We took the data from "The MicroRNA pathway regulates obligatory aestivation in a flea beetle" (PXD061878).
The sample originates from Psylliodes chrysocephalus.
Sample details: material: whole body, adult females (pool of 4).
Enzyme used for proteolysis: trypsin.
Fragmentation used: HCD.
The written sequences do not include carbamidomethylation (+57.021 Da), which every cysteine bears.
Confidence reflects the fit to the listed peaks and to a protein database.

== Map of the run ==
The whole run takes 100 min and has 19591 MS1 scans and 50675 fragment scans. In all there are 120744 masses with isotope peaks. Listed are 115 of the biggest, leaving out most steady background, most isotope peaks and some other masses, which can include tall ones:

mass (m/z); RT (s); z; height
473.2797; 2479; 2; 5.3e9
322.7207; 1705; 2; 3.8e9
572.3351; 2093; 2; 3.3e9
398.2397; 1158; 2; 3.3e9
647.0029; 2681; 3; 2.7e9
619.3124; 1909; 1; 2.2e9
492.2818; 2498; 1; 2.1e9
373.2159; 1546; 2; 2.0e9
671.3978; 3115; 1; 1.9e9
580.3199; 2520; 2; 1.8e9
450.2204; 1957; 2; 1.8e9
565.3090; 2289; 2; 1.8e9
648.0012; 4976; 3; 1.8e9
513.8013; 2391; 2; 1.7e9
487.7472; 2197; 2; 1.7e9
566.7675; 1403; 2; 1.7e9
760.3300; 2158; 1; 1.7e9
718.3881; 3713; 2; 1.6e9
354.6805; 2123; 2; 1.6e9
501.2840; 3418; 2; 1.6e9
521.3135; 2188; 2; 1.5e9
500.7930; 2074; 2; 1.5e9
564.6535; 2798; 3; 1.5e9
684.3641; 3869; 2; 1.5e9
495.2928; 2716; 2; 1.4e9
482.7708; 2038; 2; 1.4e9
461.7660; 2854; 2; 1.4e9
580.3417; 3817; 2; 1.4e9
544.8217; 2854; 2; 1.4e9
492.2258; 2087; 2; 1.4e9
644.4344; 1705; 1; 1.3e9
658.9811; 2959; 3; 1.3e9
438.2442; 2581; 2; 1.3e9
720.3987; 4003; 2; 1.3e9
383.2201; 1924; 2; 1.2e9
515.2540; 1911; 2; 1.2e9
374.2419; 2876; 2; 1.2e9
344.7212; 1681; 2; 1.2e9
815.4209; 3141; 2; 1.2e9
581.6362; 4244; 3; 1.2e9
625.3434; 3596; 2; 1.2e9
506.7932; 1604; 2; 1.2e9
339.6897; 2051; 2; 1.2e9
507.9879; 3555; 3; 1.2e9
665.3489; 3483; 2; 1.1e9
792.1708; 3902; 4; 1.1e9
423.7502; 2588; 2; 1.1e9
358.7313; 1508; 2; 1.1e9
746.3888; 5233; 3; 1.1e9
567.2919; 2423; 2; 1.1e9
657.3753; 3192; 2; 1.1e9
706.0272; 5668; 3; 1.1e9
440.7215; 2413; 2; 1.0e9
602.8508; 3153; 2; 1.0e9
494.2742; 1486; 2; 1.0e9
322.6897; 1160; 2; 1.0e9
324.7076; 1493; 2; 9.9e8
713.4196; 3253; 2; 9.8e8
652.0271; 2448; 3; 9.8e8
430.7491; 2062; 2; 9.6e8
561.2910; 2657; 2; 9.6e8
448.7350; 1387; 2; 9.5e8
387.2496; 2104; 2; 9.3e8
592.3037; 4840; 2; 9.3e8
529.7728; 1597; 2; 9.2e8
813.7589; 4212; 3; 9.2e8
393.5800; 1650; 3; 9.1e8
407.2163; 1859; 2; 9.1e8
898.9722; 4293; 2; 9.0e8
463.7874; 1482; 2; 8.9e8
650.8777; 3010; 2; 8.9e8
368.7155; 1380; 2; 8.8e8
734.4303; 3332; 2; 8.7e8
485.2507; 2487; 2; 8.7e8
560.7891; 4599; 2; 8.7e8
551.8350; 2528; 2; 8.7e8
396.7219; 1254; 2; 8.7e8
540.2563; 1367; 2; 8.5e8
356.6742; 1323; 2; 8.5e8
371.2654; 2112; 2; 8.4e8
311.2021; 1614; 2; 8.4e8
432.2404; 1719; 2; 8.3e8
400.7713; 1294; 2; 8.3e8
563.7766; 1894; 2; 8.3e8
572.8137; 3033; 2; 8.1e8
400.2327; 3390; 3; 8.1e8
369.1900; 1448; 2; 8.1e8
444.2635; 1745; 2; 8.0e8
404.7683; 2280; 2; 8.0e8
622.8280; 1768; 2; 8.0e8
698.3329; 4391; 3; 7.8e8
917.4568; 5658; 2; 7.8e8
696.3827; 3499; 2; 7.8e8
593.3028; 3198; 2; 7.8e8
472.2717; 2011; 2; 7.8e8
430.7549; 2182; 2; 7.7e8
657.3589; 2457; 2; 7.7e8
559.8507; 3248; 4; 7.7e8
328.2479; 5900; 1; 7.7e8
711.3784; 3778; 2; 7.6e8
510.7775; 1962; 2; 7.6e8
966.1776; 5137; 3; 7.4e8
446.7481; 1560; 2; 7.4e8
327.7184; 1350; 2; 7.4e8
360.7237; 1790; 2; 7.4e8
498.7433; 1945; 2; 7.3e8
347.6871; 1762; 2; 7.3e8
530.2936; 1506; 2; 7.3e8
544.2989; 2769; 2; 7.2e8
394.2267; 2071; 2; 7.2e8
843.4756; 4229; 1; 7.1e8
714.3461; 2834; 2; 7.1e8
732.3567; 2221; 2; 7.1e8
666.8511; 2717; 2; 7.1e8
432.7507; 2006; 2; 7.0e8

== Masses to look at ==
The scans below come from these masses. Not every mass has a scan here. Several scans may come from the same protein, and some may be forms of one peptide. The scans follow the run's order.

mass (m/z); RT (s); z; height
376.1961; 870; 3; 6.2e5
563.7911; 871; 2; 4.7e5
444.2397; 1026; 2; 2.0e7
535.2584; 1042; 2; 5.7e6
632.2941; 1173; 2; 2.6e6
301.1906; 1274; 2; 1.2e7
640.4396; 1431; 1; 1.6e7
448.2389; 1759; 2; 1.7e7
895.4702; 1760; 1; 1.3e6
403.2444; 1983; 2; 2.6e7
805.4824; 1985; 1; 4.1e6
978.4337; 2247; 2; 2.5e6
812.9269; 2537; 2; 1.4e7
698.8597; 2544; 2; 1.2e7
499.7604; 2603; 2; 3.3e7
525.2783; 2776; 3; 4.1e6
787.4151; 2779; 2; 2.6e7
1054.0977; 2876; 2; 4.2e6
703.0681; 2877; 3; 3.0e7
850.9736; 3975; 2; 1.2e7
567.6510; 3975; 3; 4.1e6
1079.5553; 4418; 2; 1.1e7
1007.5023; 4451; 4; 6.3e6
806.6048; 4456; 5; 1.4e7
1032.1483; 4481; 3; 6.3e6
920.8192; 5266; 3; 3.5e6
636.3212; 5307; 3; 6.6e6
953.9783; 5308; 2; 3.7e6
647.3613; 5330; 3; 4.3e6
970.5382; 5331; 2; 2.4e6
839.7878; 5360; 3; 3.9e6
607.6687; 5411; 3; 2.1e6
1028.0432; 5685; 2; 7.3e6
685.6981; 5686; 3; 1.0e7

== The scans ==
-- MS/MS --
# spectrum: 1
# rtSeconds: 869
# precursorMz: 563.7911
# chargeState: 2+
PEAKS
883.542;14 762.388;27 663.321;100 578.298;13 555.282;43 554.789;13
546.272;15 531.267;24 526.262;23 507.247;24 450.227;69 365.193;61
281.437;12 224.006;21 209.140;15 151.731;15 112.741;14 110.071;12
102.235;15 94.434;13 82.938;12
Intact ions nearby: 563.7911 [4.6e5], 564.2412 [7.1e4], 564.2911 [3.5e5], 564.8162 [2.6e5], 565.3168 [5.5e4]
Marked peaks:
526.262,y(4)
663.321,y(5) +H
762.388,y(6) +V
450.227,y(7)^2 +H
507.247,y(8)^2 +N
365.193,b(3) +LNH
554.789,parent-18^2
555.282,parent-17^2
110.071,immonium H
Proposed sequence: LNHVHTSYR
How sure: probable, 95%
Protein: Acetyl-CoA carboxylase (PSYICH_LOCUS350, A0A9P0CJ11)

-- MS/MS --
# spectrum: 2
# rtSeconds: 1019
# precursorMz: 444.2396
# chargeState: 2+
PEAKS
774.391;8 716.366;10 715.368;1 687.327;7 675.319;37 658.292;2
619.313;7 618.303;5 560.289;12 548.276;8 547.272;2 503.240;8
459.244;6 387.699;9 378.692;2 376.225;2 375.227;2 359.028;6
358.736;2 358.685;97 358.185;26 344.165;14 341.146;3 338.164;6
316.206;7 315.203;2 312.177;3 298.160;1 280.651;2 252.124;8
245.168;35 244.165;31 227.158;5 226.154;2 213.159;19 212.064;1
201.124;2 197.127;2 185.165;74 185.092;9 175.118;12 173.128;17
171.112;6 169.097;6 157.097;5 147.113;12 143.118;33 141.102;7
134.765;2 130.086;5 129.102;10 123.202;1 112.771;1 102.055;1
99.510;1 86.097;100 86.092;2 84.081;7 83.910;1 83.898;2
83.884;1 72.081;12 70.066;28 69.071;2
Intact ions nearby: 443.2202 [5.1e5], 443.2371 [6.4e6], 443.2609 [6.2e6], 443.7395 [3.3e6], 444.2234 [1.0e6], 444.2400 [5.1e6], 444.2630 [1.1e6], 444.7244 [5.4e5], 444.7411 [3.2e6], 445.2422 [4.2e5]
Marked peaks:
175.118,y(1) +R
312.177,y(2) +H
459.244,y(3) +F
560.289,y(4) +T
280.651,y(4)^2
675.319,y(5) +D
338.164,y(5)^2
774.391,y(6) +V
387.699,y(6)^2
213.159,b(2) +IV
658.292,y(5)-17
378.692,y(6)-18^2
185.165,a(2)
72.081,immonium V
86.097,immonium L/I
Proposed sequence: IVDTFHR
How sure: confident, 99%
Protein: Acetyl-CoA carboxylase (PSYICH_LOCUS350, A0A9P0CJ11)

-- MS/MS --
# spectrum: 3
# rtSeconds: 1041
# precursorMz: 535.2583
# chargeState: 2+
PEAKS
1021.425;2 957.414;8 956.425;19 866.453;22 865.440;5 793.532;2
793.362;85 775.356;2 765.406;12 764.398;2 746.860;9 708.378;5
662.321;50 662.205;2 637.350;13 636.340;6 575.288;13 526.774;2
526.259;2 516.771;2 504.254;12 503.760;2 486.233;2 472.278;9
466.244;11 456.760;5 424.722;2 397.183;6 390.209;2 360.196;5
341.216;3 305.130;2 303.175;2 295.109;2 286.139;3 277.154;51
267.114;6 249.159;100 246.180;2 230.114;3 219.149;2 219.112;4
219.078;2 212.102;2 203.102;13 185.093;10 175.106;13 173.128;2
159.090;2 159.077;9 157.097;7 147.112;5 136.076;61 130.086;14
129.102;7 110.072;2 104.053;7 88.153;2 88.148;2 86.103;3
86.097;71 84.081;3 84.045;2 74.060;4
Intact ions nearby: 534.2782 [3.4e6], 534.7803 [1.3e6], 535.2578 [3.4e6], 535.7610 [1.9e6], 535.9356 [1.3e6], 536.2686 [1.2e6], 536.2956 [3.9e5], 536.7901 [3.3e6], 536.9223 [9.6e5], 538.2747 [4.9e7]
Marked peaks:
303.175,y(3) +GAR
390.209,y(4) +S
504.254,y(5) +N
575.288,y(6) +A
662.321,y(7) +S
793.362,y(8) +M
397.183,y(8)^2
956.425,y(9) +Y
277.154,b(2) +IY
775.356,y(8)-18
249.159,a(2)
159.077,internal SA
219.078,internal MS
267.114,internal YM-28
295.109,internal YM
86.097,immonium L/I
104.053,immonium M
136.076,immonium Y
Proposed sequence: IYMSANSGAR
How sure: confident, 99%
Protein: Acetyl-CoA carboxylase (PSYICH_LOCUS350, A0A9P0CJ11)

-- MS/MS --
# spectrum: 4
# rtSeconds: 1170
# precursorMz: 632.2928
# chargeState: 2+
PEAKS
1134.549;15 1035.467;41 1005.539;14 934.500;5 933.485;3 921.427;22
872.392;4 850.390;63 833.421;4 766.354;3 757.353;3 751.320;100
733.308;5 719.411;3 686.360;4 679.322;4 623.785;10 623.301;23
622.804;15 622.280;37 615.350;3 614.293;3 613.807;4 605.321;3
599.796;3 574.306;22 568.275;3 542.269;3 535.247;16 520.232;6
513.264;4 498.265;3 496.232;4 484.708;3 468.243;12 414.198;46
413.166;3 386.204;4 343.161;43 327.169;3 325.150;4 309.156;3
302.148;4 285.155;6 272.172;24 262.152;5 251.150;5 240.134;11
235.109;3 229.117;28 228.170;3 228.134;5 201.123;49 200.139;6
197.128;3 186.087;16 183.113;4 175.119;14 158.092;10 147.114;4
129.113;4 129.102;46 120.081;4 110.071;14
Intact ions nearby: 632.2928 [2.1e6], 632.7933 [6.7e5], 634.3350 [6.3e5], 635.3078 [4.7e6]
Marked peaks:
175.119,y(1) +R
262.152,y(2) +S
535.247,y(5) +GSE
622.280,y(6) +S
751.320,y(7) +E
850.390,y(8) +V
921.427,y(9) +A
1035.467,y(10) +N
229.117,b(2) +DL
343.161,b(3) +N
414.198,b(4) +A
513.264,b(5) +V
158.092,y(1)-17
733.308,y(7)-18
325.150,b(3)-18
201.123,a(2)
386.204,a(4)
623.785,parent-17^2
186.087,internal NA
200.139,internal LN-28
228.134,internal LN
285.155,internal NAV
129.113,immonium R
Proposed sequence: DLNAVESGSESR
How sure: confident, 99%
Protein: Acetyl-CoA carboxylase (PSYICH_LOCUS350, A0A9P0CJ11)

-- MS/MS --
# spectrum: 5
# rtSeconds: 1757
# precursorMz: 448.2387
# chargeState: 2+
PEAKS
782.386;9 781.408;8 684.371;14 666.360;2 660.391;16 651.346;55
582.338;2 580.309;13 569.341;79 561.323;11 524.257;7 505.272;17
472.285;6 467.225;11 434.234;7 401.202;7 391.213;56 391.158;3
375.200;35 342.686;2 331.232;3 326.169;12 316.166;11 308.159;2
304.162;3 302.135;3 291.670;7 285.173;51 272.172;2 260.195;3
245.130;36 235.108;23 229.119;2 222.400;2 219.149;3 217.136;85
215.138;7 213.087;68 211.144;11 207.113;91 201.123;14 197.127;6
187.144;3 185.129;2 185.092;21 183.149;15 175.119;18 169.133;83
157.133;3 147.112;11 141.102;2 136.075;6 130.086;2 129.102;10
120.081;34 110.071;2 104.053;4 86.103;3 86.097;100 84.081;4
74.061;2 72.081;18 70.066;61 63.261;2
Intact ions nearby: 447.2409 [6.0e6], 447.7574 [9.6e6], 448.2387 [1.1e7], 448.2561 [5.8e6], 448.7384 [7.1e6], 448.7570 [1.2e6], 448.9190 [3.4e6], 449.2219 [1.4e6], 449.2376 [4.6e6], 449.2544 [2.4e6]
Marked peaks:
175.119,y(1) +R
304.162,y(2) +E
467.225,y(3) +Y
580.309,y(4) +L
651.346,y(5) +A
782.386,y(6) +M
245.130,b(2) +LM
316.166,b(3) +A
217.136,a(2)
86.097,immonium L/I
104.053,immonium M
136.075,immonium Y
Proposed sequence: LMALYER
How sure: confident, 99%
Protein: Acetyl-CoA carboxylase (PSYICH_LOCUS350, A0A9P0CJ11)
Likely also present: LPDPSLPR/2 at m/z 447.76, with b(2) 211.144, y(2) 272.172, b(3) 326.169, y(4) 472.285, y(5) 569.341, y(6) 684.371

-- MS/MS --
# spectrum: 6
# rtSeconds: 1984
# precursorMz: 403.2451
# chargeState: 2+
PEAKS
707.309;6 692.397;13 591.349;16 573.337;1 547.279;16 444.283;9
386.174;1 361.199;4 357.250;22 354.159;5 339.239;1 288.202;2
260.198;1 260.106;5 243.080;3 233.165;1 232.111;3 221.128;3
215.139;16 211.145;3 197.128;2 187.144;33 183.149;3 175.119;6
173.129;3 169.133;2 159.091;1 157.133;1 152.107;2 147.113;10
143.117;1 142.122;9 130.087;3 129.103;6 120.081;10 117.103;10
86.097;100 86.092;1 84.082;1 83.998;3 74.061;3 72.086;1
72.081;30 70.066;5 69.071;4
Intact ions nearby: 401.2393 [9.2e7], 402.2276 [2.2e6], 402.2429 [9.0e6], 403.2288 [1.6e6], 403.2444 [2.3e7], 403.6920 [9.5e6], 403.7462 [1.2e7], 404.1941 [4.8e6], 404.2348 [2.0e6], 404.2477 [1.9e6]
Marked peaks:
147.113,y(1) +K
260.198,y(2) +L
357.250,y(3) +P
444.283,y(4) +S
591.349,y(5) +F
692.397,y(6) +T
215.139,b(2) +IT
129.103,y(1)-18
130.087,y(1)-17
339.239,y(3)-18
573.337,y(5)-18
197.128,b(2)-18
187.144,a(2)
183.149,internal PL-28
211.145,internal PL
70.066,immonium P
74.061,immonium T
84.082,immonium K-17
86.097,immonium L/I
120.081,immonium F
Proposed sequence: ITFSPLK
How sure: confident, 99%
Protein: Acetyl-CoA carboxylase (PSYICH_LOCUS350, A0A9P0CJ11)

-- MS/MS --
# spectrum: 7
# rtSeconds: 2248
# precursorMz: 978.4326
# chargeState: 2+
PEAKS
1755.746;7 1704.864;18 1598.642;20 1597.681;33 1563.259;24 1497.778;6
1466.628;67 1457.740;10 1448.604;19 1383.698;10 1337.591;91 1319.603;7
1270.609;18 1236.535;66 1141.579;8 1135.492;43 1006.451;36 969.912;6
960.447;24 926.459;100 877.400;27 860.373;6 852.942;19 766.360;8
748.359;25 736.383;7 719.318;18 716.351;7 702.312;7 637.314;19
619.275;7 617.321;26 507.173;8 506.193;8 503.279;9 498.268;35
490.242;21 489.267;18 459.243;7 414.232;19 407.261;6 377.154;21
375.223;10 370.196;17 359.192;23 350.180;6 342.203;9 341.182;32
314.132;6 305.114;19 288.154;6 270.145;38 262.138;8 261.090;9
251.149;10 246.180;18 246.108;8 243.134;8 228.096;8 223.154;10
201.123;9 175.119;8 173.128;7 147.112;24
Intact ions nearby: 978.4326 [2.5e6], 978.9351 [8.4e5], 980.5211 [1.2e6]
Marked peaks:
147.112,y(1) +K
246.180,y(2) +V
375.223,y(3) +E
503.279,y(4) +Q
617.321,y(5) +N
748.359,y(6) +M
877.400,y(7) +E
1006.451,y(8) +E
1135.492,y(9) +E
1236.535,y(10) +T
1337.591,y(11) +T
1466.628,y(12) +E
1597.681,y(13) +M
1755.746,y(15) +SA
201.123,b(2) +LS
288.154,b(3) +S
359.192,b(4) +A
490.242,b(5) +M
619.275,b(6) +E
860.373,y(7)-17
1319.603,y(11)-18
1448.604,y(12)-18
270.145,b(3)-18
341.182,b(4)-18
702.312,b(7)-18
173.128,a(2)
969.912,parent-17^2
228.096,internal SSA-18
246.108,internal SSA
261.090,internal ME
Proposed sequence: LSSAMETTEEEMNQEVK
How sure: confident, 99%
Protein: Acetyl-CoA carboxylase (PSYICH_LOCUS350, A0A9P0CJ11)

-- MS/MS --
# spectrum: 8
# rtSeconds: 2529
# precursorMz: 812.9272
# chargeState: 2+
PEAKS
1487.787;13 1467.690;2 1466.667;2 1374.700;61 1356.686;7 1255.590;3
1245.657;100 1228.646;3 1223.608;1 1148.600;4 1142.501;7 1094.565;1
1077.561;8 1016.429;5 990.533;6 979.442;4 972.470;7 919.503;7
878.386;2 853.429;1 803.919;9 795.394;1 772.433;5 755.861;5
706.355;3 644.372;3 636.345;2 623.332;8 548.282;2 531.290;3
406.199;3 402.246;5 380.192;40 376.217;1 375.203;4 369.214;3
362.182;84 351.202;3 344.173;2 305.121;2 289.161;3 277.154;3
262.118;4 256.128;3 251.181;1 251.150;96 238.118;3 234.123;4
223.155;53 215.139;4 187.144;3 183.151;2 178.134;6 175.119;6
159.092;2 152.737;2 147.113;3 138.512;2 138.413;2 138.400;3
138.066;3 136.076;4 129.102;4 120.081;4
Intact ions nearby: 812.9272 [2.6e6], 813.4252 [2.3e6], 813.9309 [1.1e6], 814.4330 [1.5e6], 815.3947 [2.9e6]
Marked peaks:
175.119,y(1) +R
289.161,y(2) +N
402.246,y(3) +I
531.290,y(4) +E
644.372,y(5) +L
772.433,y(6) +Q
919.503,y(7) +F
990.533,y(8) +A
1077.561,y(9) +S
1148.600,y(10) +A
1245.657,y(11) +P
623.332,y(11)^2
1374.700,y(12) +E
1487.787,y(13) +L
251.150,b(2) +HL
380.192,b(3) +E
548.282,b(5) +PA
706.355,b(7) +SA
853.429,b(8) +F
1094.565,b(10) +QL
1223.608,b(11) +E
1228.646,y(11)-17
1356.686,y(12)-18
362.182,b(3)-18
223.155,a(2)
803.919,parent-18^2
238.118,internal PAS-18
256.128,internal PAS
120.081,immonium F
Proposed sequence: HLEPASAFQLEINR
How sure: confident, 99%
Protein: Acetyl-CoA carboxylase (PSYICH_LOCUS350, A0A9P0CJ11)

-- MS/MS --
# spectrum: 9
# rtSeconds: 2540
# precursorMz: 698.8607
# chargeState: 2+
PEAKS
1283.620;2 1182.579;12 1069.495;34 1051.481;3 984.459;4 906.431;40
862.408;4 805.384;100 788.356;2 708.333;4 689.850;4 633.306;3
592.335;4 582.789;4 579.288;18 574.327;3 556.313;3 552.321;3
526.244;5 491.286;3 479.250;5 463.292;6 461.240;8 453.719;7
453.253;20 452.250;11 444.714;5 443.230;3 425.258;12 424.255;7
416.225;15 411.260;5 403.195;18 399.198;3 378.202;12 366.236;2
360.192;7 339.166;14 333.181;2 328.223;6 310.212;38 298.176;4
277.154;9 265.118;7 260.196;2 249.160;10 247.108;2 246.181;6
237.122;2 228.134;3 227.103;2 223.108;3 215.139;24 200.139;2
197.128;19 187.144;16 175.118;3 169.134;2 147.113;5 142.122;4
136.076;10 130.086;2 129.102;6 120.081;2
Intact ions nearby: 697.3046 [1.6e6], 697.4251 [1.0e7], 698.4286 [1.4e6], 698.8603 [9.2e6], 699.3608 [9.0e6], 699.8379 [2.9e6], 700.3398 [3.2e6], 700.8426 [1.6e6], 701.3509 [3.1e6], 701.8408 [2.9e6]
Marked peaks:
175.118,y(1) +R
416.225,y(4) +PSG
579.288,y(5) +Y
708.333,y(6) +E
805.384,y(7) +P
403.195,y(7)^2
906.431,y(8) +T
453.719,y(8)^2
1069.495,y(9) +Y
1182.579,y(10) +L
1283.620,y(11) +T
215.139,b(2) +LT
328.223,b(3) +L
491.286,b(4) +Y
592.335,b(5) +T
399.198,y(4)-17
788.356,y(7)-17
444.714,y(8)-18^2
1051.481,y(9)-18
526.244,y(9)-18^2
582.789,y(10)-18^2
633.306,y(11)-18^2
197.128,b(2)-18
310.212,b(3)-18
574.327,b(5)-18
187.144,a(2)
463.292,a(4)
689.850,parent-18^2
227.103,internal PE
237.122,internal YT-28
247.108,internal YT-18
249.160,internal LY-28
265.118,internal YT
277.154,internal LY
360.192,internal TLY-18
378.202,internal TLY
479.250,internal TLYT
136.076,immonium Y
Proposed sequence: LTLYTPEYPSGR
How sure: confident, 99%
Protein: Acetyl-CoA carboxylase (PSYICH_LOCUS350, A0A9P0CJ11)

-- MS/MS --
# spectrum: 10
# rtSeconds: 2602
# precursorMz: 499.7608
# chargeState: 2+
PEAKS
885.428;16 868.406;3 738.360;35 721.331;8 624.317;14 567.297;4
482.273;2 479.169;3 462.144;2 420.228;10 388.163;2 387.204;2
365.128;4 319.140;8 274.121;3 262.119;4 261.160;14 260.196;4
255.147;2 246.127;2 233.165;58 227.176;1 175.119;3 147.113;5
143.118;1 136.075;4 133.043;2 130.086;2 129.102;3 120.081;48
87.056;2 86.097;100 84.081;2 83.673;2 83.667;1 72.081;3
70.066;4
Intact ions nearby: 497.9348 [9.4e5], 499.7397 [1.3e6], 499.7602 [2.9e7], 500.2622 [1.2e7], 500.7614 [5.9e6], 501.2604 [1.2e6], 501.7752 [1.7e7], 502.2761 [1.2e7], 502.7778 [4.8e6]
Marked peaks:
147.113,y(1) +K
260.196,y(2) +L
420.228,y(3) +C
567.297,y(4) +F
624.317,y(5) +G
738.360,y(6) +N
885.428,y(7) +F
261.160,b(2) +IF
129.102,y(1)-18
130.086,y(1)-17
721.331,y(6)-17
868.406,y(7)-17
233.165,a(2)
246.127,internal CL-28
262.119,internal FN
274.121,internal CL
319.140,internal FNG
365.128,internal GFC
479.169,internal NGFC
84.081,immonium K-17
86.097,immonium L/I
87.056,immonium N
120.081,immonium F
133.043,immonium C(cam)
Proposed sequence: IFNGFCLK
How sure: confident, 99%
Protein: Acetyl-CoA carboxylase (PSYICH_LOCUS350, A0A9P0CJ11)

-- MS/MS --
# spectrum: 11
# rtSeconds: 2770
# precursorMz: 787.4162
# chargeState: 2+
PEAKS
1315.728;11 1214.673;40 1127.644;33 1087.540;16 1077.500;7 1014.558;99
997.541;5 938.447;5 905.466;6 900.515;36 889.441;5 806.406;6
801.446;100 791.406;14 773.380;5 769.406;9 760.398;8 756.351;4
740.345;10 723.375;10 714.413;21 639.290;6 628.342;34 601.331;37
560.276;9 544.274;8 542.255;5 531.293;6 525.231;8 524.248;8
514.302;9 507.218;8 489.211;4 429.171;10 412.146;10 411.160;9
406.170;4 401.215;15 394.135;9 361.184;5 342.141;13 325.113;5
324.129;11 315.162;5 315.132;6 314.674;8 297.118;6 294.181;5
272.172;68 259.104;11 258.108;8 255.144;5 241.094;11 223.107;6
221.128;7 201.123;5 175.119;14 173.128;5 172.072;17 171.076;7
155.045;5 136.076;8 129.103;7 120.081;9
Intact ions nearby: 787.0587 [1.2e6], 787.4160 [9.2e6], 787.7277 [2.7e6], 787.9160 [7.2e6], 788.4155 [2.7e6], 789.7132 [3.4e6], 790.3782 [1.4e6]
Marked peaks:
175.119,y(1) +R
272.172,y(2) +P
401.215,y(3) +E
514.302,y(4) +L
601.331,y(5) +S
714.413,y(6) +L
801.446,y(7) +S
900.515,y(8) +V
1014.558,y(9) +N
1127.644,y(10) +I
1214.673,y(11) +S
1315.728,y(12) +T
172.072,b(2) +GN
259.104,b(3) +S
773.380,b(8)
255.144,y(2)-17
997.541,y(9)-17
155.045,b(2)-17
241.094,b(3)-18
342.141,b(4)-18
429.171,b(5)-18
542.255,b(6)-18
756.351,b(8)-17
173.128,internal SI-28
201.123,internal SI
Proposed sequence: GNSTSINVSLSLEPR
How sure: confident, 99%
Protein: Acetyl-CoA carboxylase (PSYICH_LOCUS350, A0A9P0CJ11)

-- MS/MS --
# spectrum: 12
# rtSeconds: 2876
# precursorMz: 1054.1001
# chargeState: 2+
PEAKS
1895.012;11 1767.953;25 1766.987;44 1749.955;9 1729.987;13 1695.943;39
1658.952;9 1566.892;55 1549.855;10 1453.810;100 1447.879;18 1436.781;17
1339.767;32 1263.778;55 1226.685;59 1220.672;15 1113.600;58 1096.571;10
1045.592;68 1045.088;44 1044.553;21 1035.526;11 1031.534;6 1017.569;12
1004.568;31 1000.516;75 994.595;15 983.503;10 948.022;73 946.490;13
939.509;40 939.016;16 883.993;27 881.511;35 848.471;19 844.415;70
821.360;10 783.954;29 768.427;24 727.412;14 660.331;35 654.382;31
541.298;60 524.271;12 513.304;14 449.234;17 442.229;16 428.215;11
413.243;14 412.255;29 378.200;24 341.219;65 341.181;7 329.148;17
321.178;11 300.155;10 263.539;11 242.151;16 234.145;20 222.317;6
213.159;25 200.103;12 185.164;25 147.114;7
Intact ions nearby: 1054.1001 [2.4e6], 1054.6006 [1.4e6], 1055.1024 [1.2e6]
Marked peaks:
147.114,y(1) +K
234.145,y(2) +S
321.178,y(3) +S
378.200,y(4) +G
449.234,y(5) +A
660.331,y(7) +PN
844.415,y(9) +PS
1000.516,y(10) +R
1113.600,y(11) +I
1226.685,y(12) +I
1339.767,y(13) +L
1453.810,y(14) +N
727.412,y(14)^2
1566.892,y(15) +I
783.954,y(15)^2
1695.943,y(16) +E
848.471,y(16)^2
1766.987,y(17) +A
883.993,y(17)^2
1895.012,y(18) +Q
948.022,y(18)^2
1004.568,y(19)^2 +L
213.159,b(2) +VL
341.219,b(3) +Q
412.255,b(4) +A
541.298,b(5) +E
654.382,b(6) +I
768.427,b(7) +N
881.511,b(8) +L
994.595,b(9) +I
1263.778,b(11) +IR
1447.879,b(13) +PS
1658.952,b(15) +PN
1729.987,b(16) +A
983.503,y(10)-17
1096.571,y(11)-17
1436.781,y(14)-17
1549.855,y(15)-17
1749.955,y(17)-17
939.016,y(18)-18^2
939.509,y(18)-17^2
524.271,b(5)-17
185.164,a(2)
513.304,a(5)
1045.088,parent-18^2
1045.592,parent-17^2
200.103,internal QA
242.151,internal LQ
329.148,internal QAE
428.215,internal AEIN
442.229,internal LQAE
Proposed sequence: VLQAEINLIIRPSPNAGSSK
How sure: confident, 99%
Protein: Acetyl-CoA carboxylase (PSYICH_LOCUS350, A0A9P0CJ11)

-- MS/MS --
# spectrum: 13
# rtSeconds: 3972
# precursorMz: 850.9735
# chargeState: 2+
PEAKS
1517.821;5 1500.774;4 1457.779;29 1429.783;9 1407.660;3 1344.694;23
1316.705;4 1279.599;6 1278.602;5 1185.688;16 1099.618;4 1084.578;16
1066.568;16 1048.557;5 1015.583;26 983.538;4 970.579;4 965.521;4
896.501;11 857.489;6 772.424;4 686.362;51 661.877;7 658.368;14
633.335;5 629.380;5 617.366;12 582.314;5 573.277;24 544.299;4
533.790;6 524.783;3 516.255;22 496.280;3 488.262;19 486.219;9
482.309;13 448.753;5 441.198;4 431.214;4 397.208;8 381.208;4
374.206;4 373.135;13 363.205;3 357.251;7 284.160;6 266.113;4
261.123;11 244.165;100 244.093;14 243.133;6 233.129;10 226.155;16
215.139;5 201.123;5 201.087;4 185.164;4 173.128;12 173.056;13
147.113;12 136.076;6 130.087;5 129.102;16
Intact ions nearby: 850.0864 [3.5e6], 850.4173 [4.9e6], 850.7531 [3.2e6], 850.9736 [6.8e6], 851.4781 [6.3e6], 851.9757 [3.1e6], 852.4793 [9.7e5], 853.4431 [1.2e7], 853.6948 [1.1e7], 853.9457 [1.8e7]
Marked peaks:
147.113,y(1) +K
244.165,y(2) +P
357.251,y(3) +I
617.366,y(5) +PY
1015.583,y(9)
1185.688,y(11) +GL
661.877,y(12)^2 +H
266.113,b(3) +(-17.03)-QGP
516.255,b(5) +LH
573.277,b(6) +G
686.362,b(7) +L
896.501,b(9) +PI
448.753,b(9)^2
983.538,b(10) +S
1084.578,b(11) +T
1344.694,b(13) +PY
1457.779,b(14) +I
129.102,y(1)-18
130.087,y(1)-17
226.155,y(2)-18
965.521,b(10)-18
1066.568,b(11)-18
533.790,b(11)-18^2
582.314,b(12)-18^2
488.262,a(5)
658.368,a(7)
1316.705,a(13)
1429.783,a(14)
173.128,internal IS-28
201.123,internal IS
233.129,internal PY-28
261.123,internal PY
374.206,internal PYI
496.280,internal PISTP
136.076,immonium Y
Proposed sequence: (-17.03)-QGPLHGLPISTPYIPK
How sure: confident, 99%
Protein: Acetyl-CoA carboxylase (PSYICH_LOCUS350, A0A9P0CJ11)

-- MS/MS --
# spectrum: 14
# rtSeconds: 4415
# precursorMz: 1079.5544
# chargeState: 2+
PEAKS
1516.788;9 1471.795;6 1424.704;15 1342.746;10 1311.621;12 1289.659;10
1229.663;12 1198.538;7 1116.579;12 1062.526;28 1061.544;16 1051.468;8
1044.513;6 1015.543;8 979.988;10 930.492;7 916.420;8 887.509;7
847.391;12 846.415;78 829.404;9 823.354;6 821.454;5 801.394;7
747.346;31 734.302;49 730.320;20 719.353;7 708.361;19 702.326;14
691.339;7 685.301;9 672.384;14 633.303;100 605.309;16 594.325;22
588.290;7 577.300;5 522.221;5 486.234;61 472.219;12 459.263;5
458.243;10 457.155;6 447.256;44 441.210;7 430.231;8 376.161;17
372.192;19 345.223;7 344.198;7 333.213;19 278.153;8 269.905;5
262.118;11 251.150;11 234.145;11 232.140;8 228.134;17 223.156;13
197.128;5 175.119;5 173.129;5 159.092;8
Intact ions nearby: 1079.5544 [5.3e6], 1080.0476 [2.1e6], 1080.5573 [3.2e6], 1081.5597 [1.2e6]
Marked peaks:
234.145,y(2) +SK
459.263,y(4) +PQ
916.420,y(16)^2
344.198,y(3)-18
Proposed sequence: VILEAMDELEIAFSHPQSK isolated at M+1
How sure: possible, 40%
Runners-up: LNSM(+15.99)QITEHVRKAAMAWR, unlikely, 10%
The evidence is split between these peptides.
Protein: Acetyl-CoA carboxylase (PSYICH_LOCUS350, A0A9P0CJ11), if the peptide is right

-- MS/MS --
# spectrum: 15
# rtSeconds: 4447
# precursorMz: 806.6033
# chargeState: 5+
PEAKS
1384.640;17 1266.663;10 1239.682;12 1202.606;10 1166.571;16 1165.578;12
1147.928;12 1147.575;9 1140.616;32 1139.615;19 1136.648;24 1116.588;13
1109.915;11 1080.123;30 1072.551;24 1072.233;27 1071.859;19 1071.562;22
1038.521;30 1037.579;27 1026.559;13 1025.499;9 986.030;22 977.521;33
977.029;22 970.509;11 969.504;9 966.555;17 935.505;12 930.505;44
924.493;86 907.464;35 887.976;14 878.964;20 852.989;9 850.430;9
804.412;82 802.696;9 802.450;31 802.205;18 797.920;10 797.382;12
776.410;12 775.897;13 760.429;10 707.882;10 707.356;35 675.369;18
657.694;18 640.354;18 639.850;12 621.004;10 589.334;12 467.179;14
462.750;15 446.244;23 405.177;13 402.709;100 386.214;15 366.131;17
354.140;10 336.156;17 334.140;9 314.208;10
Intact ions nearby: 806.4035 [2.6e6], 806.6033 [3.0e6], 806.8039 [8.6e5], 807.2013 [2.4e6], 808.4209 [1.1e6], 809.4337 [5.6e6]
Marked peaks:
386.214,y(3) +PNR
707.356,y(6) +PSH
804.412,y(7) +P
402.709,y(7)^2
1266.663,y(11)
775.897,y(13)^2 +HF
930.505,y(16)^2 +PLV
1116.588,y(20)^2
1071.562,y(28)^3
1147.575,y(30)^3 +DI
336.156,b(3) +AYT
405.177,b(4)-18
366.131,internal SYD
467.179,internal TSYD
Proposed sequence: AYTSYDISCLQHLELSGEVPLVHFTFTLPPSHPNR isolated at M+3
How sure: probable, 85%
Runners-up: AYTSYDISCLQ(+0.98)HLELSGEVPLVHFTFTLPPSHPNR isolated at M+2, unlikely, 5%
Either deamidation, or the instrument picked a heavier isotope.
Protein: Acetyl-CoA carboxylase (PSYICH_LOCUS350, A0A9P0CJ11)

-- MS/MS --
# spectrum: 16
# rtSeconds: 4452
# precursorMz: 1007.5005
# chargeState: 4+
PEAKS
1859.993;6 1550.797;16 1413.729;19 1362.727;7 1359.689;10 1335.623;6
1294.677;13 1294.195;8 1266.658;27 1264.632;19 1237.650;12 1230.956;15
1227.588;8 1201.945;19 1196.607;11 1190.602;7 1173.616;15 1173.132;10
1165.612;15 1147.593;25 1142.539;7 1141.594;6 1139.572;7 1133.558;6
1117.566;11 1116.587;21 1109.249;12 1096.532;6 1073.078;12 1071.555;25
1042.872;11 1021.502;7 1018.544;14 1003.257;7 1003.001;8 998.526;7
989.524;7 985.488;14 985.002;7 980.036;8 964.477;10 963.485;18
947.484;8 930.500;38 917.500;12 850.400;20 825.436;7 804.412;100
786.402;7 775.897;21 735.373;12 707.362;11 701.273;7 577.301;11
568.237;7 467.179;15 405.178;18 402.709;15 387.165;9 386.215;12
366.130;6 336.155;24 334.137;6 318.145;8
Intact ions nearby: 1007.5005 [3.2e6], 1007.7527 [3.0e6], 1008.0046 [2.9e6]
Marked peaks:
386.215,y(3) +PNR
707.362,y(6) +PSH
804.412,y(7) +P
402.709,y(7)^2
917.500,y(8) +L
1018.544,y(9) +T
1165.612,y(10) +F
1266.658,y(11) +T
1413.729,y(12) +F
1550.797,y(13) +H
775.897,y(13)^2
825.436,y(14)^2 +V
1859.993,y(16) +PL
930.500,y(16)^2
980.036,y(17)^2 +V
1073.078,y(19)^2 +GE
1116.587,y(20)^2 +S
1173.132,y(21)^2 +L
1237.650,y(22)^2 +E
1294.195,y(23)^2 +L
1362.727,y(24)^2 +H
1071.555,y(28)^3
1109.249,y(29)^3 +I
1147.593,y(30)^3 +D
1201.945,y(31)^3 +Y
1230.956,y(32)^3 +S
1264.632,y(33)^3 +T
336.155,b(3) +AYT
701.273,b(6) +SYD
1139.572,b(30)^3
786.402,y(7)-18
318.145,b(3)-18
405.178,b(4)-18
568.237,b(5)-18
1003.001,parent-17^4
366.130,internal SYD
467.179,internal TSYD
1003.257,parent-17^4 iso1
Proposed sequence: AYTSYDISCLQHLELSGEVPLVHFTFTLPPSHPNR isolated at M+1
How sure: probable, 85%
Runners-up: AYTSYDISCLQ(+0.98)HLELSGEVPLVHFTFTLPPSHPNR, unlikely, 5%
Either deamidation, or the instrument picked a heavier isotope.
Protein: Acetyl-CoA carboxylase (PSYICH_LOCUS350, A0A9P0CJ11)

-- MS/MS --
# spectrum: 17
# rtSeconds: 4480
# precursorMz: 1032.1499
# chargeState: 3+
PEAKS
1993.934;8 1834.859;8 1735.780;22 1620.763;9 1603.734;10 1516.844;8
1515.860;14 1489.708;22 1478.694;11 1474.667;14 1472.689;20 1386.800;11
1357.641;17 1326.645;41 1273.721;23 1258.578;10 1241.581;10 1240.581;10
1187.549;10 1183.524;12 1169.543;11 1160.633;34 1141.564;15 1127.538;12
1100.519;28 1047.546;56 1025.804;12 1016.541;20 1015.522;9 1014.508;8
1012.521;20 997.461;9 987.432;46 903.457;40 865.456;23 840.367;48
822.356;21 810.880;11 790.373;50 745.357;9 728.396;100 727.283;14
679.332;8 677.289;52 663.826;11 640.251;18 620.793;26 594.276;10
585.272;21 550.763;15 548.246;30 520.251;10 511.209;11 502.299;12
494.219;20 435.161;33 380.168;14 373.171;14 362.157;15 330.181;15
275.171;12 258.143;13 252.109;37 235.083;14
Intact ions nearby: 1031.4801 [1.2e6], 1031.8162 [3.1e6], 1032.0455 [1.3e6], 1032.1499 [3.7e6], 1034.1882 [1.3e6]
Marked peaks:
275.171,y(2) +QK
502.299,y(4) +NL
728.396,y(6) +PE
865.456,y(7) +H
1012.521,y(8) +F
1141.564,y(9) +E
1326.645,y(11) +GQ
663.826,y(11)^2
1489.708,y(12) +Y
745.357,y(12)^2
810.880,y(13)^2 +M
1735.780,y(14) +D
1834.859,y(15) +V
252.109,b(2) +HN
380.168,b(3) +Q
511.209,b(4) +M
640.251,b(5) +E
727.283,b(6) +S
840.367,b(7) +I
987.432,b(8) +F
494.219,b(8)^2
1100.519,b(9) +L
550.763,b(9)^2
1187.549,b(10) +S
594.276,b(10)^2
1258.578,b(11) +A
679.332,b(12)^2 +V
1472.689,b(13) +D
1603.734,b(14) +M
258.143,y(2)-17
235.083,b(2)-17
362.157,b(3)-18
822.356,b(7)-18
1169.543,b(10)-18
585.272,b(10)-18^2
1240.581,b(11)-18
620.793,b(11)-18^2
1025.804,parent-17^3
373.171,internal SAVD
1241.581,b(11)-18 iso1
Proposed sequence: HNQMESIFLSAVDMYGQEFHPENLQK isolated at M+2
How sure: confident, 99%
Protein: Acetyl-CoA carboxylase (PSYICH_LOCUS350, A0A9P0CJ11)

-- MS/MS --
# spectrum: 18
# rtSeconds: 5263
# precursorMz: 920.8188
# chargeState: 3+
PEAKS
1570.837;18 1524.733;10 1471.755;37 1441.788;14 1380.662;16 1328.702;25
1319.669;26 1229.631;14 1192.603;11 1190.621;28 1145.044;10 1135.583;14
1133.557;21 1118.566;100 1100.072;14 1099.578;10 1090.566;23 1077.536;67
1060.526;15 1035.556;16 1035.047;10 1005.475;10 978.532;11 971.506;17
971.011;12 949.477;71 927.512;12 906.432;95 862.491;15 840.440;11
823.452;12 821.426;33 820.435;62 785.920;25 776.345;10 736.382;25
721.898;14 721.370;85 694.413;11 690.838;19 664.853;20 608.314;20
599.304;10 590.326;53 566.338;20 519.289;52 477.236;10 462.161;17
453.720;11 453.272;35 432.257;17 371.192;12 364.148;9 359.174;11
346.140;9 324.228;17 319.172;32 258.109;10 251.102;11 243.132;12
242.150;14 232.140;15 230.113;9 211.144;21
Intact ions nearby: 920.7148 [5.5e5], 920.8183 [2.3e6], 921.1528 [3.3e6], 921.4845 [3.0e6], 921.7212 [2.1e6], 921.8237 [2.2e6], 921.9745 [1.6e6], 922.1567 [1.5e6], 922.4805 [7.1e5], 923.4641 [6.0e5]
Marked peaks:
232.140,y(2) +GR
319.172,y(3) +S
432.257,y(4) +I
519.289,y(5) +S
590.326,y(6) +A
721.370,y(7) +M
820.435,y(8) +V
949.477,y(9) +E
1077.536,y(10) +Q
1190.621,y(11) +L
1319.669,y(12) +E
1005.475,b(9)
1118.566,b(10) +L
608.314,b(11)^2 +P
1328.702,b(12) +L
664.853,b(12)^2
1441.788,b(13) +L
1570.837,b(14) +E
785.920,b(14)^2
971.011,b(17)^2 +LQE
599.304,b(11)-18^2
1090.566,a(10)
211.144,internal LP
230.113,internal QE-28
242.150,internal LQ
243.132,internal LE
258.109,internal QE
324.228,internal LPL
371.192,internal ELQ
453.272,internal PLLE
694.413,internal PLLELQ
971.506,b(17)^2 iso1
Proposed sequence: FMASLRDPSLPLLELQEVMASISGR
How sure: confident, 99%
Protein: Acetyl-CoA carboxylase (PSYICH_LOCUS350, A0A9P0CJ11)

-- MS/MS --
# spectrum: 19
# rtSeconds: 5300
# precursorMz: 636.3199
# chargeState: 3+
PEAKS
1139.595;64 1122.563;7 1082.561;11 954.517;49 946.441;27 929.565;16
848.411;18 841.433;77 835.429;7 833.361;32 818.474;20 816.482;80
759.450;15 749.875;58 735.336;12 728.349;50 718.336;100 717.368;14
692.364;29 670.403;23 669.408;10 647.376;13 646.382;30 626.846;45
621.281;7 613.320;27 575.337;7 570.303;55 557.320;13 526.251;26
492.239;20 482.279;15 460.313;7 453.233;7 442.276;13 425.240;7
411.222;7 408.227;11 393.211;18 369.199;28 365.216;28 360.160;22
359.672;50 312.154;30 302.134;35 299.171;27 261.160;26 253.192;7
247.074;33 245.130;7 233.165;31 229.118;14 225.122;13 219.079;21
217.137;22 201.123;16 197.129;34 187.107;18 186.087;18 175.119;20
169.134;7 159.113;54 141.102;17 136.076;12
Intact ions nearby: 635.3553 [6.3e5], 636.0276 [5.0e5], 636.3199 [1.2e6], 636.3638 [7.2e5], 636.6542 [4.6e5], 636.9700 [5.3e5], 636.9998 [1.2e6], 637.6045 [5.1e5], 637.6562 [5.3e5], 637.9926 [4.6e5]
Marked peaks:
175.119,y(1) +R
492.239,y(4) +TES
621.281,y(5) +E
718.336,y(6) +P
359.672,y(6)^2
833.361,y(7) +D
946.441,y(8) +L
245.130,b(2) +LM
360.160,b(3) +D
735.336,b(6) +FVE
848.411,b(7) +L
302.134,y(5)-18^2
217.137,a(2)
Proposed sequence: LMDFVELILDPETESR
How sure: confident, 99%
Protein: Acetyl-CoA carboxylase (PSYICH_LOCUS350, A0A9P0CJ11)

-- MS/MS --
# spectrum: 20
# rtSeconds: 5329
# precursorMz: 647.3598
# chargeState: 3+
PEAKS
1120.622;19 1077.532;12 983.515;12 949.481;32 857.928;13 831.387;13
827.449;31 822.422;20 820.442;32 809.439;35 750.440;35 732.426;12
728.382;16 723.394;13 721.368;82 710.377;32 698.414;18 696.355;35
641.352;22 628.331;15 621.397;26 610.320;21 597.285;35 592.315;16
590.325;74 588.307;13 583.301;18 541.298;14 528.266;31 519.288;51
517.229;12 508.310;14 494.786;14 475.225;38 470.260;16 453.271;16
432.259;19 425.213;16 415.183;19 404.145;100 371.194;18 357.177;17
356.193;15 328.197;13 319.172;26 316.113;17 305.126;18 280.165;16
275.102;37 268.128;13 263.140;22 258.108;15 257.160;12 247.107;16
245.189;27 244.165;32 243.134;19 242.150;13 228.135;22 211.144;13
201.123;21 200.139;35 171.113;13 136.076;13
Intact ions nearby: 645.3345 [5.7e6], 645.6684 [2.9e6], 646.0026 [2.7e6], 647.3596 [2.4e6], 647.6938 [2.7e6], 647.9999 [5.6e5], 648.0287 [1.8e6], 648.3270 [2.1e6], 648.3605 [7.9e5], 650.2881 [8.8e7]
Against scan 18, this peptide measures about 820.38 Da lighter. Recurring here: that scan's y(3), y(4), y(5), y(6), y(7), y(8), y(9) and y(10). Shifted by that mass: scan 18's b(13) to 621.397 (b(6) here).
Marked peaks:
319.172,y(3) +SGR
432.259,y(4) +I
519.288,y(5) +S
590.325,y(6) +A
721.368,y(7) +M
820.442,y(8) +V
949.481,y(9) +E
1077.532,y(10) +Q
508.310,b(5)
621.397,b(6) +L
750.440,b(7) +E
1120.622,b(10) +LQE
280.165,b(3)-18
732.426,b(7)-18
641.352,parent-18^3
357.177,internal QEV
371.194,internal ELQ
453.271,internal PLLE
470.260,internal LQEV
Proposed sequence: PSLPLLELQEVMASISGR
How sure: probable, 90%
Protein: Acetyl-CoA carboxylase (PSYICH_LOCUS350, A0A9P0CJ11)

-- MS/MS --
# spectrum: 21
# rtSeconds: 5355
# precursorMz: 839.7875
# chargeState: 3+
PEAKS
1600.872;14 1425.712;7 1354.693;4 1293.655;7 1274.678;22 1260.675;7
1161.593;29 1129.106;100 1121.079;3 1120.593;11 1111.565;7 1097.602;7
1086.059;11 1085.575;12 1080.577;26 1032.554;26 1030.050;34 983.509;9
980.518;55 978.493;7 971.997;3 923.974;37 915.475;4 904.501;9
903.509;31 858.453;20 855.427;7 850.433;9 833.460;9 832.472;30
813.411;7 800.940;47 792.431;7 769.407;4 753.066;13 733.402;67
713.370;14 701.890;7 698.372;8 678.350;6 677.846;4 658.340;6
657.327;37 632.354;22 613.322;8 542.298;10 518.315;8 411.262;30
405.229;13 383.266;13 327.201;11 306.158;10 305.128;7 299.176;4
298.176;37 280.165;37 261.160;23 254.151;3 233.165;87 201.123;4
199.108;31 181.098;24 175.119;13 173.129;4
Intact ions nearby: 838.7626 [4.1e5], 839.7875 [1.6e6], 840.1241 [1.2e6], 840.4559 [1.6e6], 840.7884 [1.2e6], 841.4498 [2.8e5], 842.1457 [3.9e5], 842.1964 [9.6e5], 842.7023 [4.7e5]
Marked peaks:
175.119,y(1) +R
306.158,y(2) +M
405.229,y(3) +V
518.315,y(4) +L
632.354,y(5) +N
733.402,y(6) +T
832.472,y(7) +V
903.509,y(8) +A
1032.554,y(9) +E
1161.593,y(10) +E
1274.678,y(11) +I
701.890,y(12)^2 +K
1600.872,y(14) +PT
800.940,y(14)^2
858.453,y(15)^2 +D
923.974,y(16)^2 +M
980.518,y(17)^2 +I
1030.050,y(18)^2 +V
1080.577,y(19)^2 +T
1129.106,y(20)^2 +P
753.066,y(20)^3
261.160,b(2) +FI
792.431,y(14)-17^2
971.997,y(17)-17^2
1120.593,y(20)-17^2
1097.602,b(20)-18^2
233.165,a(2)
173.129,internal TV-28
181.098,internal PT-18
199.108,internal PT
201.123,internal TV
280.165,internal PTV-18
298.176,internal PTV
327.201,internal PTK
411.262,internal IPTV
542.298,internal PTVIM
657.327,internal PTVIMD
698.372,internal PTKIEE
Proposed sequence: FIPTVIMDPTKIEEAVTNLVMR
How sure: confident, 99%
Protein: Acetyl-CoA carboxylase (PSYICH_LOCUS350, A0A9P0CJ11)

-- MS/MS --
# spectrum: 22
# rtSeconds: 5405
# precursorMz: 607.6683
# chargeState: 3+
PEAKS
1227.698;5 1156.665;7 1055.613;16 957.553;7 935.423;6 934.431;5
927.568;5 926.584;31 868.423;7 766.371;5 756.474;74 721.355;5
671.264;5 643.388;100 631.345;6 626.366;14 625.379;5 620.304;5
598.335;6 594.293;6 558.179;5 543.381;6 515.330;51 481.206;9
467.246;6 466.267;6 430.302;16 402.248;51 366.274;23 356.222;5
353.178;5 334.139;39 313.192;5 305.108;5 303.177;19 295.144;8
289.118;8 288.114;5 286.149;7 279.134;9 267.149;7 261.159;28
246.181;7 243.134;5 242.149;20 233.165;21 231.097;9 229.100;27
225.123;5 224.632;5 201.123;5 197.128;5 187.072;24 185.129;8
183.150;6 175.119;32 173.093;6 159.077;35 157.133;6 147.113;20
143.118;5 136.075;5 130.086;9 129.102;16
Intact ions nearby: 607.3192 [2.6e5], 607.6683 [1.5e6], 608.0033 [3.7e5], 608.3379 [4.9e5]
Marked peaks:
175.119,y(1) +R
303.177,y(2) +Q
402.248,y(3) +V
515.330,y(4) +L
643.388,y(5) +Q
756.474,y(6) +I
926.584,y(8) +GI
1055.613,y(9) +E
1156.665,y(10) +T
1227.698,y(11) +A
187.072,b(2) +DA
334.139,b(3) +F
481.206,b(4) +F
594.293,b(5) +L
766.371,b(7) +AT
286.149,y(2)-17
626.366,y(5)-17
934.431,b(9)-18
159.077,a(2)
157.133,internal LA-28
173.093,internal AT
185.129,internal LA
231.097,internal TE
233.165,internal FL-28
242.149,internal IQ
261.159,internal FL
267.149,internal FF-28
295.144,internal FF
Proposed sequence: DAFFLATEGIIQLVQR
How sure: confident, 99%
Protein: Acetyl-CoA carboxylase (PSYICH_LOCUS350, A0A9P0CJ11)

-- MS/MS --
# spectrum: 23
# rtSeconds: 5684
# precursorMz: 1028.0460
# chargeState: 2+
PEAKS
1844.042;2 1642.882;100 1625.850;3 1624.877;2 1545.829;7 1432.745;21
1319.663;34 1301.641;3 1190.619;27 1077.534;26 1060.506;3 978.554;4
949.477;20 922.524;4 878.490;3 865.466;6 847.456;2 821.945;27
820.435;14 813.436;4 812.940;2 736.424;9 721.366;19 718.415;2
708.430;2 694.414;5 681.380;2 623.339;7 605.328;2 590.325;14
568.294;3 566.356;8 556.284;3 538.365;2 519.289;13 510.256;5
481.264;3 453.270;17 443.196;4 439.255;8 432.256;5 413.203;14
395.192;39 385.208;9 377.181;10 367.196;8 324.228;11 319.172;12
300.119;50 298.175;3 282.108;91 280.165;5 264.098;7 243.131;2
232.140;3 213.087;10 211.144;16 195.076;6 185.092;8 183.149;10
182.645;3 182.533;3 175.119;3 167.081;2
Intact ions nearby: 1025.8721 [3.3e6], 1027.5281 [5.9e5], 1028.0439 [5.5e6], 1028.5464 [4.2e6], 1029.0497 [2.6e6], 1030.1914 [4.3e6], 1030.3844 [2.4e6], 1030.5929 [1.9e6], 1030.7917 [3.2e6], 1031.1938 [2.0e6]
Relative to scan 20, the neutral mass is about 115.02 Da heavier. Recurring here: scan 20's y(3), y(4), y(5), y(6), y(7), y(8), y(9) and y(10). Moved by the same mass: that scan's b(5) to 623.339 (b(6) here), b(6) to 736.424 (b(7) here), b(7) to 865.466 (b(8) here).
Marked peaks:
175.119,y(1) +R
232.140,y(2) +G
319.172,y(3) +S
432.256,y(4) +I
519.289,y(5) +S
590.325,y(6) +A
721.366,y(7) +M
820.435,y(8) +V
949.477,y(9) +E
1077.534,y(10) +Q
1190.619,y(11) +L
1319.663,y(12) +E
1432.745,y(13) +L
1545.829,y(14) +L
1642.882,y(15) +P
821.945,y(15)^2
878.490,y(16)^2 +L
213.087,b(2) +DP
300.119,b(3) +S
413.203,b(4) +L
510.256,b(5) +P
623.339,b(6) +L
736.424,b(7) +L
865.466,b(8) +E
978.554,b(9) +L
1060.506,y(10)-17
1301.641,y(12)-18
1624.877,y(15)-18
1625.850,y(15)-17
812.940,y(15)-18^2
813.436,y(15)-17^2
195.076,b(2)-18
282.108,b(3)-18
395.192,b(4)-18
605.328,b(6)-18
718.415,b(7)-18
847.456,b(8)-18
185.092,a(2)
385.208,a(4)
708.430,a(7)
183.149,internal LP-28
211.144,internal LP
243.131,internal LE
280.165,internal PSL-18
298.175,internal PSL
324.228,internal LPL
453.270,internal PLLE
566.356,internal PLLEL
694.414,internal PLLELQ
Proposed sequence: DPSLPLLELQEVMASISGR
How sure: confident, 99%
Protein: Acetyl-CoA carboxylase (PSYICH_LOCUS350, A0A9P0CJ11)

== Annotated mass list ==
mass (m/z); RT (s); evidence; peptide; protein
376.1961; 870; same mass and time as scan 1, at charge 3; LNHVHTSYR; Acetyl-CoA carboxylase (A0A9P0CJ11)
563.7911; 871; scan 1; LNHVHTSYR; Acetyl-CoA carboxylase (A0A9P0CJ11)
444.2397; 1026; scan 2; IVDTFHR; Acetyl-CoA carboxylase (A0A9P0CJ11)
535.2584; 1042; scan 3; IYMSANSGAR; Acetyl-CoA carboxylase (A0A9P0CJ11)
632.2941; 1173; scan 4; DLNAVESGSESR; Acetyl-CoA carboxylase (A0A9P0CJ11)
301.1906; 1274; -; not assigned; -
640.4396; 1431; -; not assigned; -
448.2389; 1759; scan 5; LMALYER; Acetyl-CoA carboxylase (A0A9P0CJ11)
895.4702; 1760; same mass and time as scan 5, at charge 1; LMALYER; Acetyl-CoA carboxylase (A0A9P0CJ11)
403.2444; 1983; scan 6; ITFSPLK; Acetyl-CoA carboxylase (A0A9P0CJ11)
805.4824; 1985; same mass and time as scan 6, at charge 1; ITFSPLK; Acetyl-CoA carboxylase (A0A9P0CJ11)
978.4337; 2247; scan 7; LSSAMETTEEEMNQEVK; Acetyl-CoA carboxylase (A0A9P0CJ11)
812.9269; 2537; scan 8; HLEPASAFQLEINR; Acetyl-CoA carboxylase (A0A9P0CJ11)
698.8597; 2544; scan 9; LTLYTPEYPSGR; Acetyl-CoA carboxylase (A0A9P0CJ11)
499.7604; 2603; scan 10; IFNGFCLK; Acetyl-CoA carboxylase (A0A9P0CJ11)
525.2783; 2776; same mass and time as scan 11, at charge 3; GNSTSINVSLSLEPR; Acetyl-CoA carboxylase (A0A9P0CJ11)
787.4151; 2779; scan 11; GNSTSINVSLSLEPR; Acetyl-CoA carboxylase (A0A9P0CJ11)
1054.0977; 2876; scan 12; VLQAEINLIIRPSPNAGSSK; Acetyl-CoA carboxylase (A0A9P0CJ11)
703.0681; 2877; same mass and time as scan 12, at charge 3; VLQAEINLIIRPSPNAGSSK; Acetyl-CoA carboxylase (A0A9P0CJ11)
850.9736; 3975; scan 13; (-17.03)-QGPLHGLPISTPYIPK; Acetyl-CoA carboxylase (A0A9P0CJ11)
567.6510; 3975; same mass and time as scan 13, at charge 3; (-17.03)-QGPLHGLPISTPYIPK; Acetyl-CoA carboxylase (A0A9P0CJ11)
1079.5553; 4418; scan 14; VILEAMDELEIAFSHPQSK isolated at M+1 (only a guess); Acetyl-CoA carboxylase (A0A9P0CJ11), if the peptide is right
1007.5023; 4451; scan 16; AYTSYDISCLQHLELSGEVPLVHFTFTLPPSHPNR isolated at M+1; Acetyl-CoA carboxylase (A0A9P0CJ11)
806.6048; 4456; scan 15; AYTSYDISCLQHLELSGEVPLVHFTFTLPPSHPNR isolated at M+3; Acetyl-CoA carboxylase (A0A9P0CJ11)
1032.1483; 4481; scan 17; HNQMESIFLSAVDMYGQEFHPENLQK isolated at M+2; Acetyl-CoA carboxylase (A0A9P0CJ11)
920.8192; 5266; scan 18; FMASLRDPSLPLLELQEVMASISGR; Acetyl-CoA carboxylase (A0A9P0CJ11)
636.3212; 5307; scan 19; LMDFVELILDPETESR; Acetyl-CoA carboxylase (A0A9P0CJ11)
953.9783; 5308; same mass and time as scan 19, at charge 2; LMDFVELILDPETESR; Acetyl-CoA carboxylase (A0A9P0CJ11)
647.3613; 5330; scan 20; PSLPLLELQEVMASISGR; Acetyl-CoA carboxylase (A0A9P0CJ11)
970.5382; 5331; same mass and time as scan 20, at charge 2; PSLPLLELQEVMASISGR; Acetyl-CoA carboxylase (A0A9P0CJ11)
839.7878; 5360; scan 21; FIPTVIMDPTKIEEAVTNLVMR; Acetyl-CoA carboxylase (A0A9P0CJ11)
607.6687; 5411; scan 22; DAFFLATEGIIQLVQR; Acetyl-CoA carboxylase (A0A9P0CJ11)
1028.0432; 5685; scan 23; DPSLPLLELQEVMASISGR; Acetyl-CoA carboxylase (A0A9P0CJ11)
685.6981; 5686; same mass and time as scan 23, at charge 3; DPSLPLLELQEVMASISGR; Acetyl-CoA carboxylase (A0A9P0CJ11)

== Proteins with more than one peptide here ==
- Scans 1, 2, 3, 4, 5, 6, 7, 8, 9, 10, 11, 12, 13, 15, 16, 17, 18, 19, 20, 21, 22 and 23: 21 peptides of Acetyl-CoA carboxylase (PSYICH_LOCUS350, A0A9P0CJ11). These scans cover residues 922-930, 958-982, 994-1000, 1032-1047, 1170-1195, 1230-1264, 1268-1291, 1328-1354, 1388-1395, 1408-1414, 1438-1451, 1544-1565, 1575-1594, 1632-1647, 1698-1713, 1733-1744 and 1783-1792 of its 2444 residues. Scan 14 may belong here too.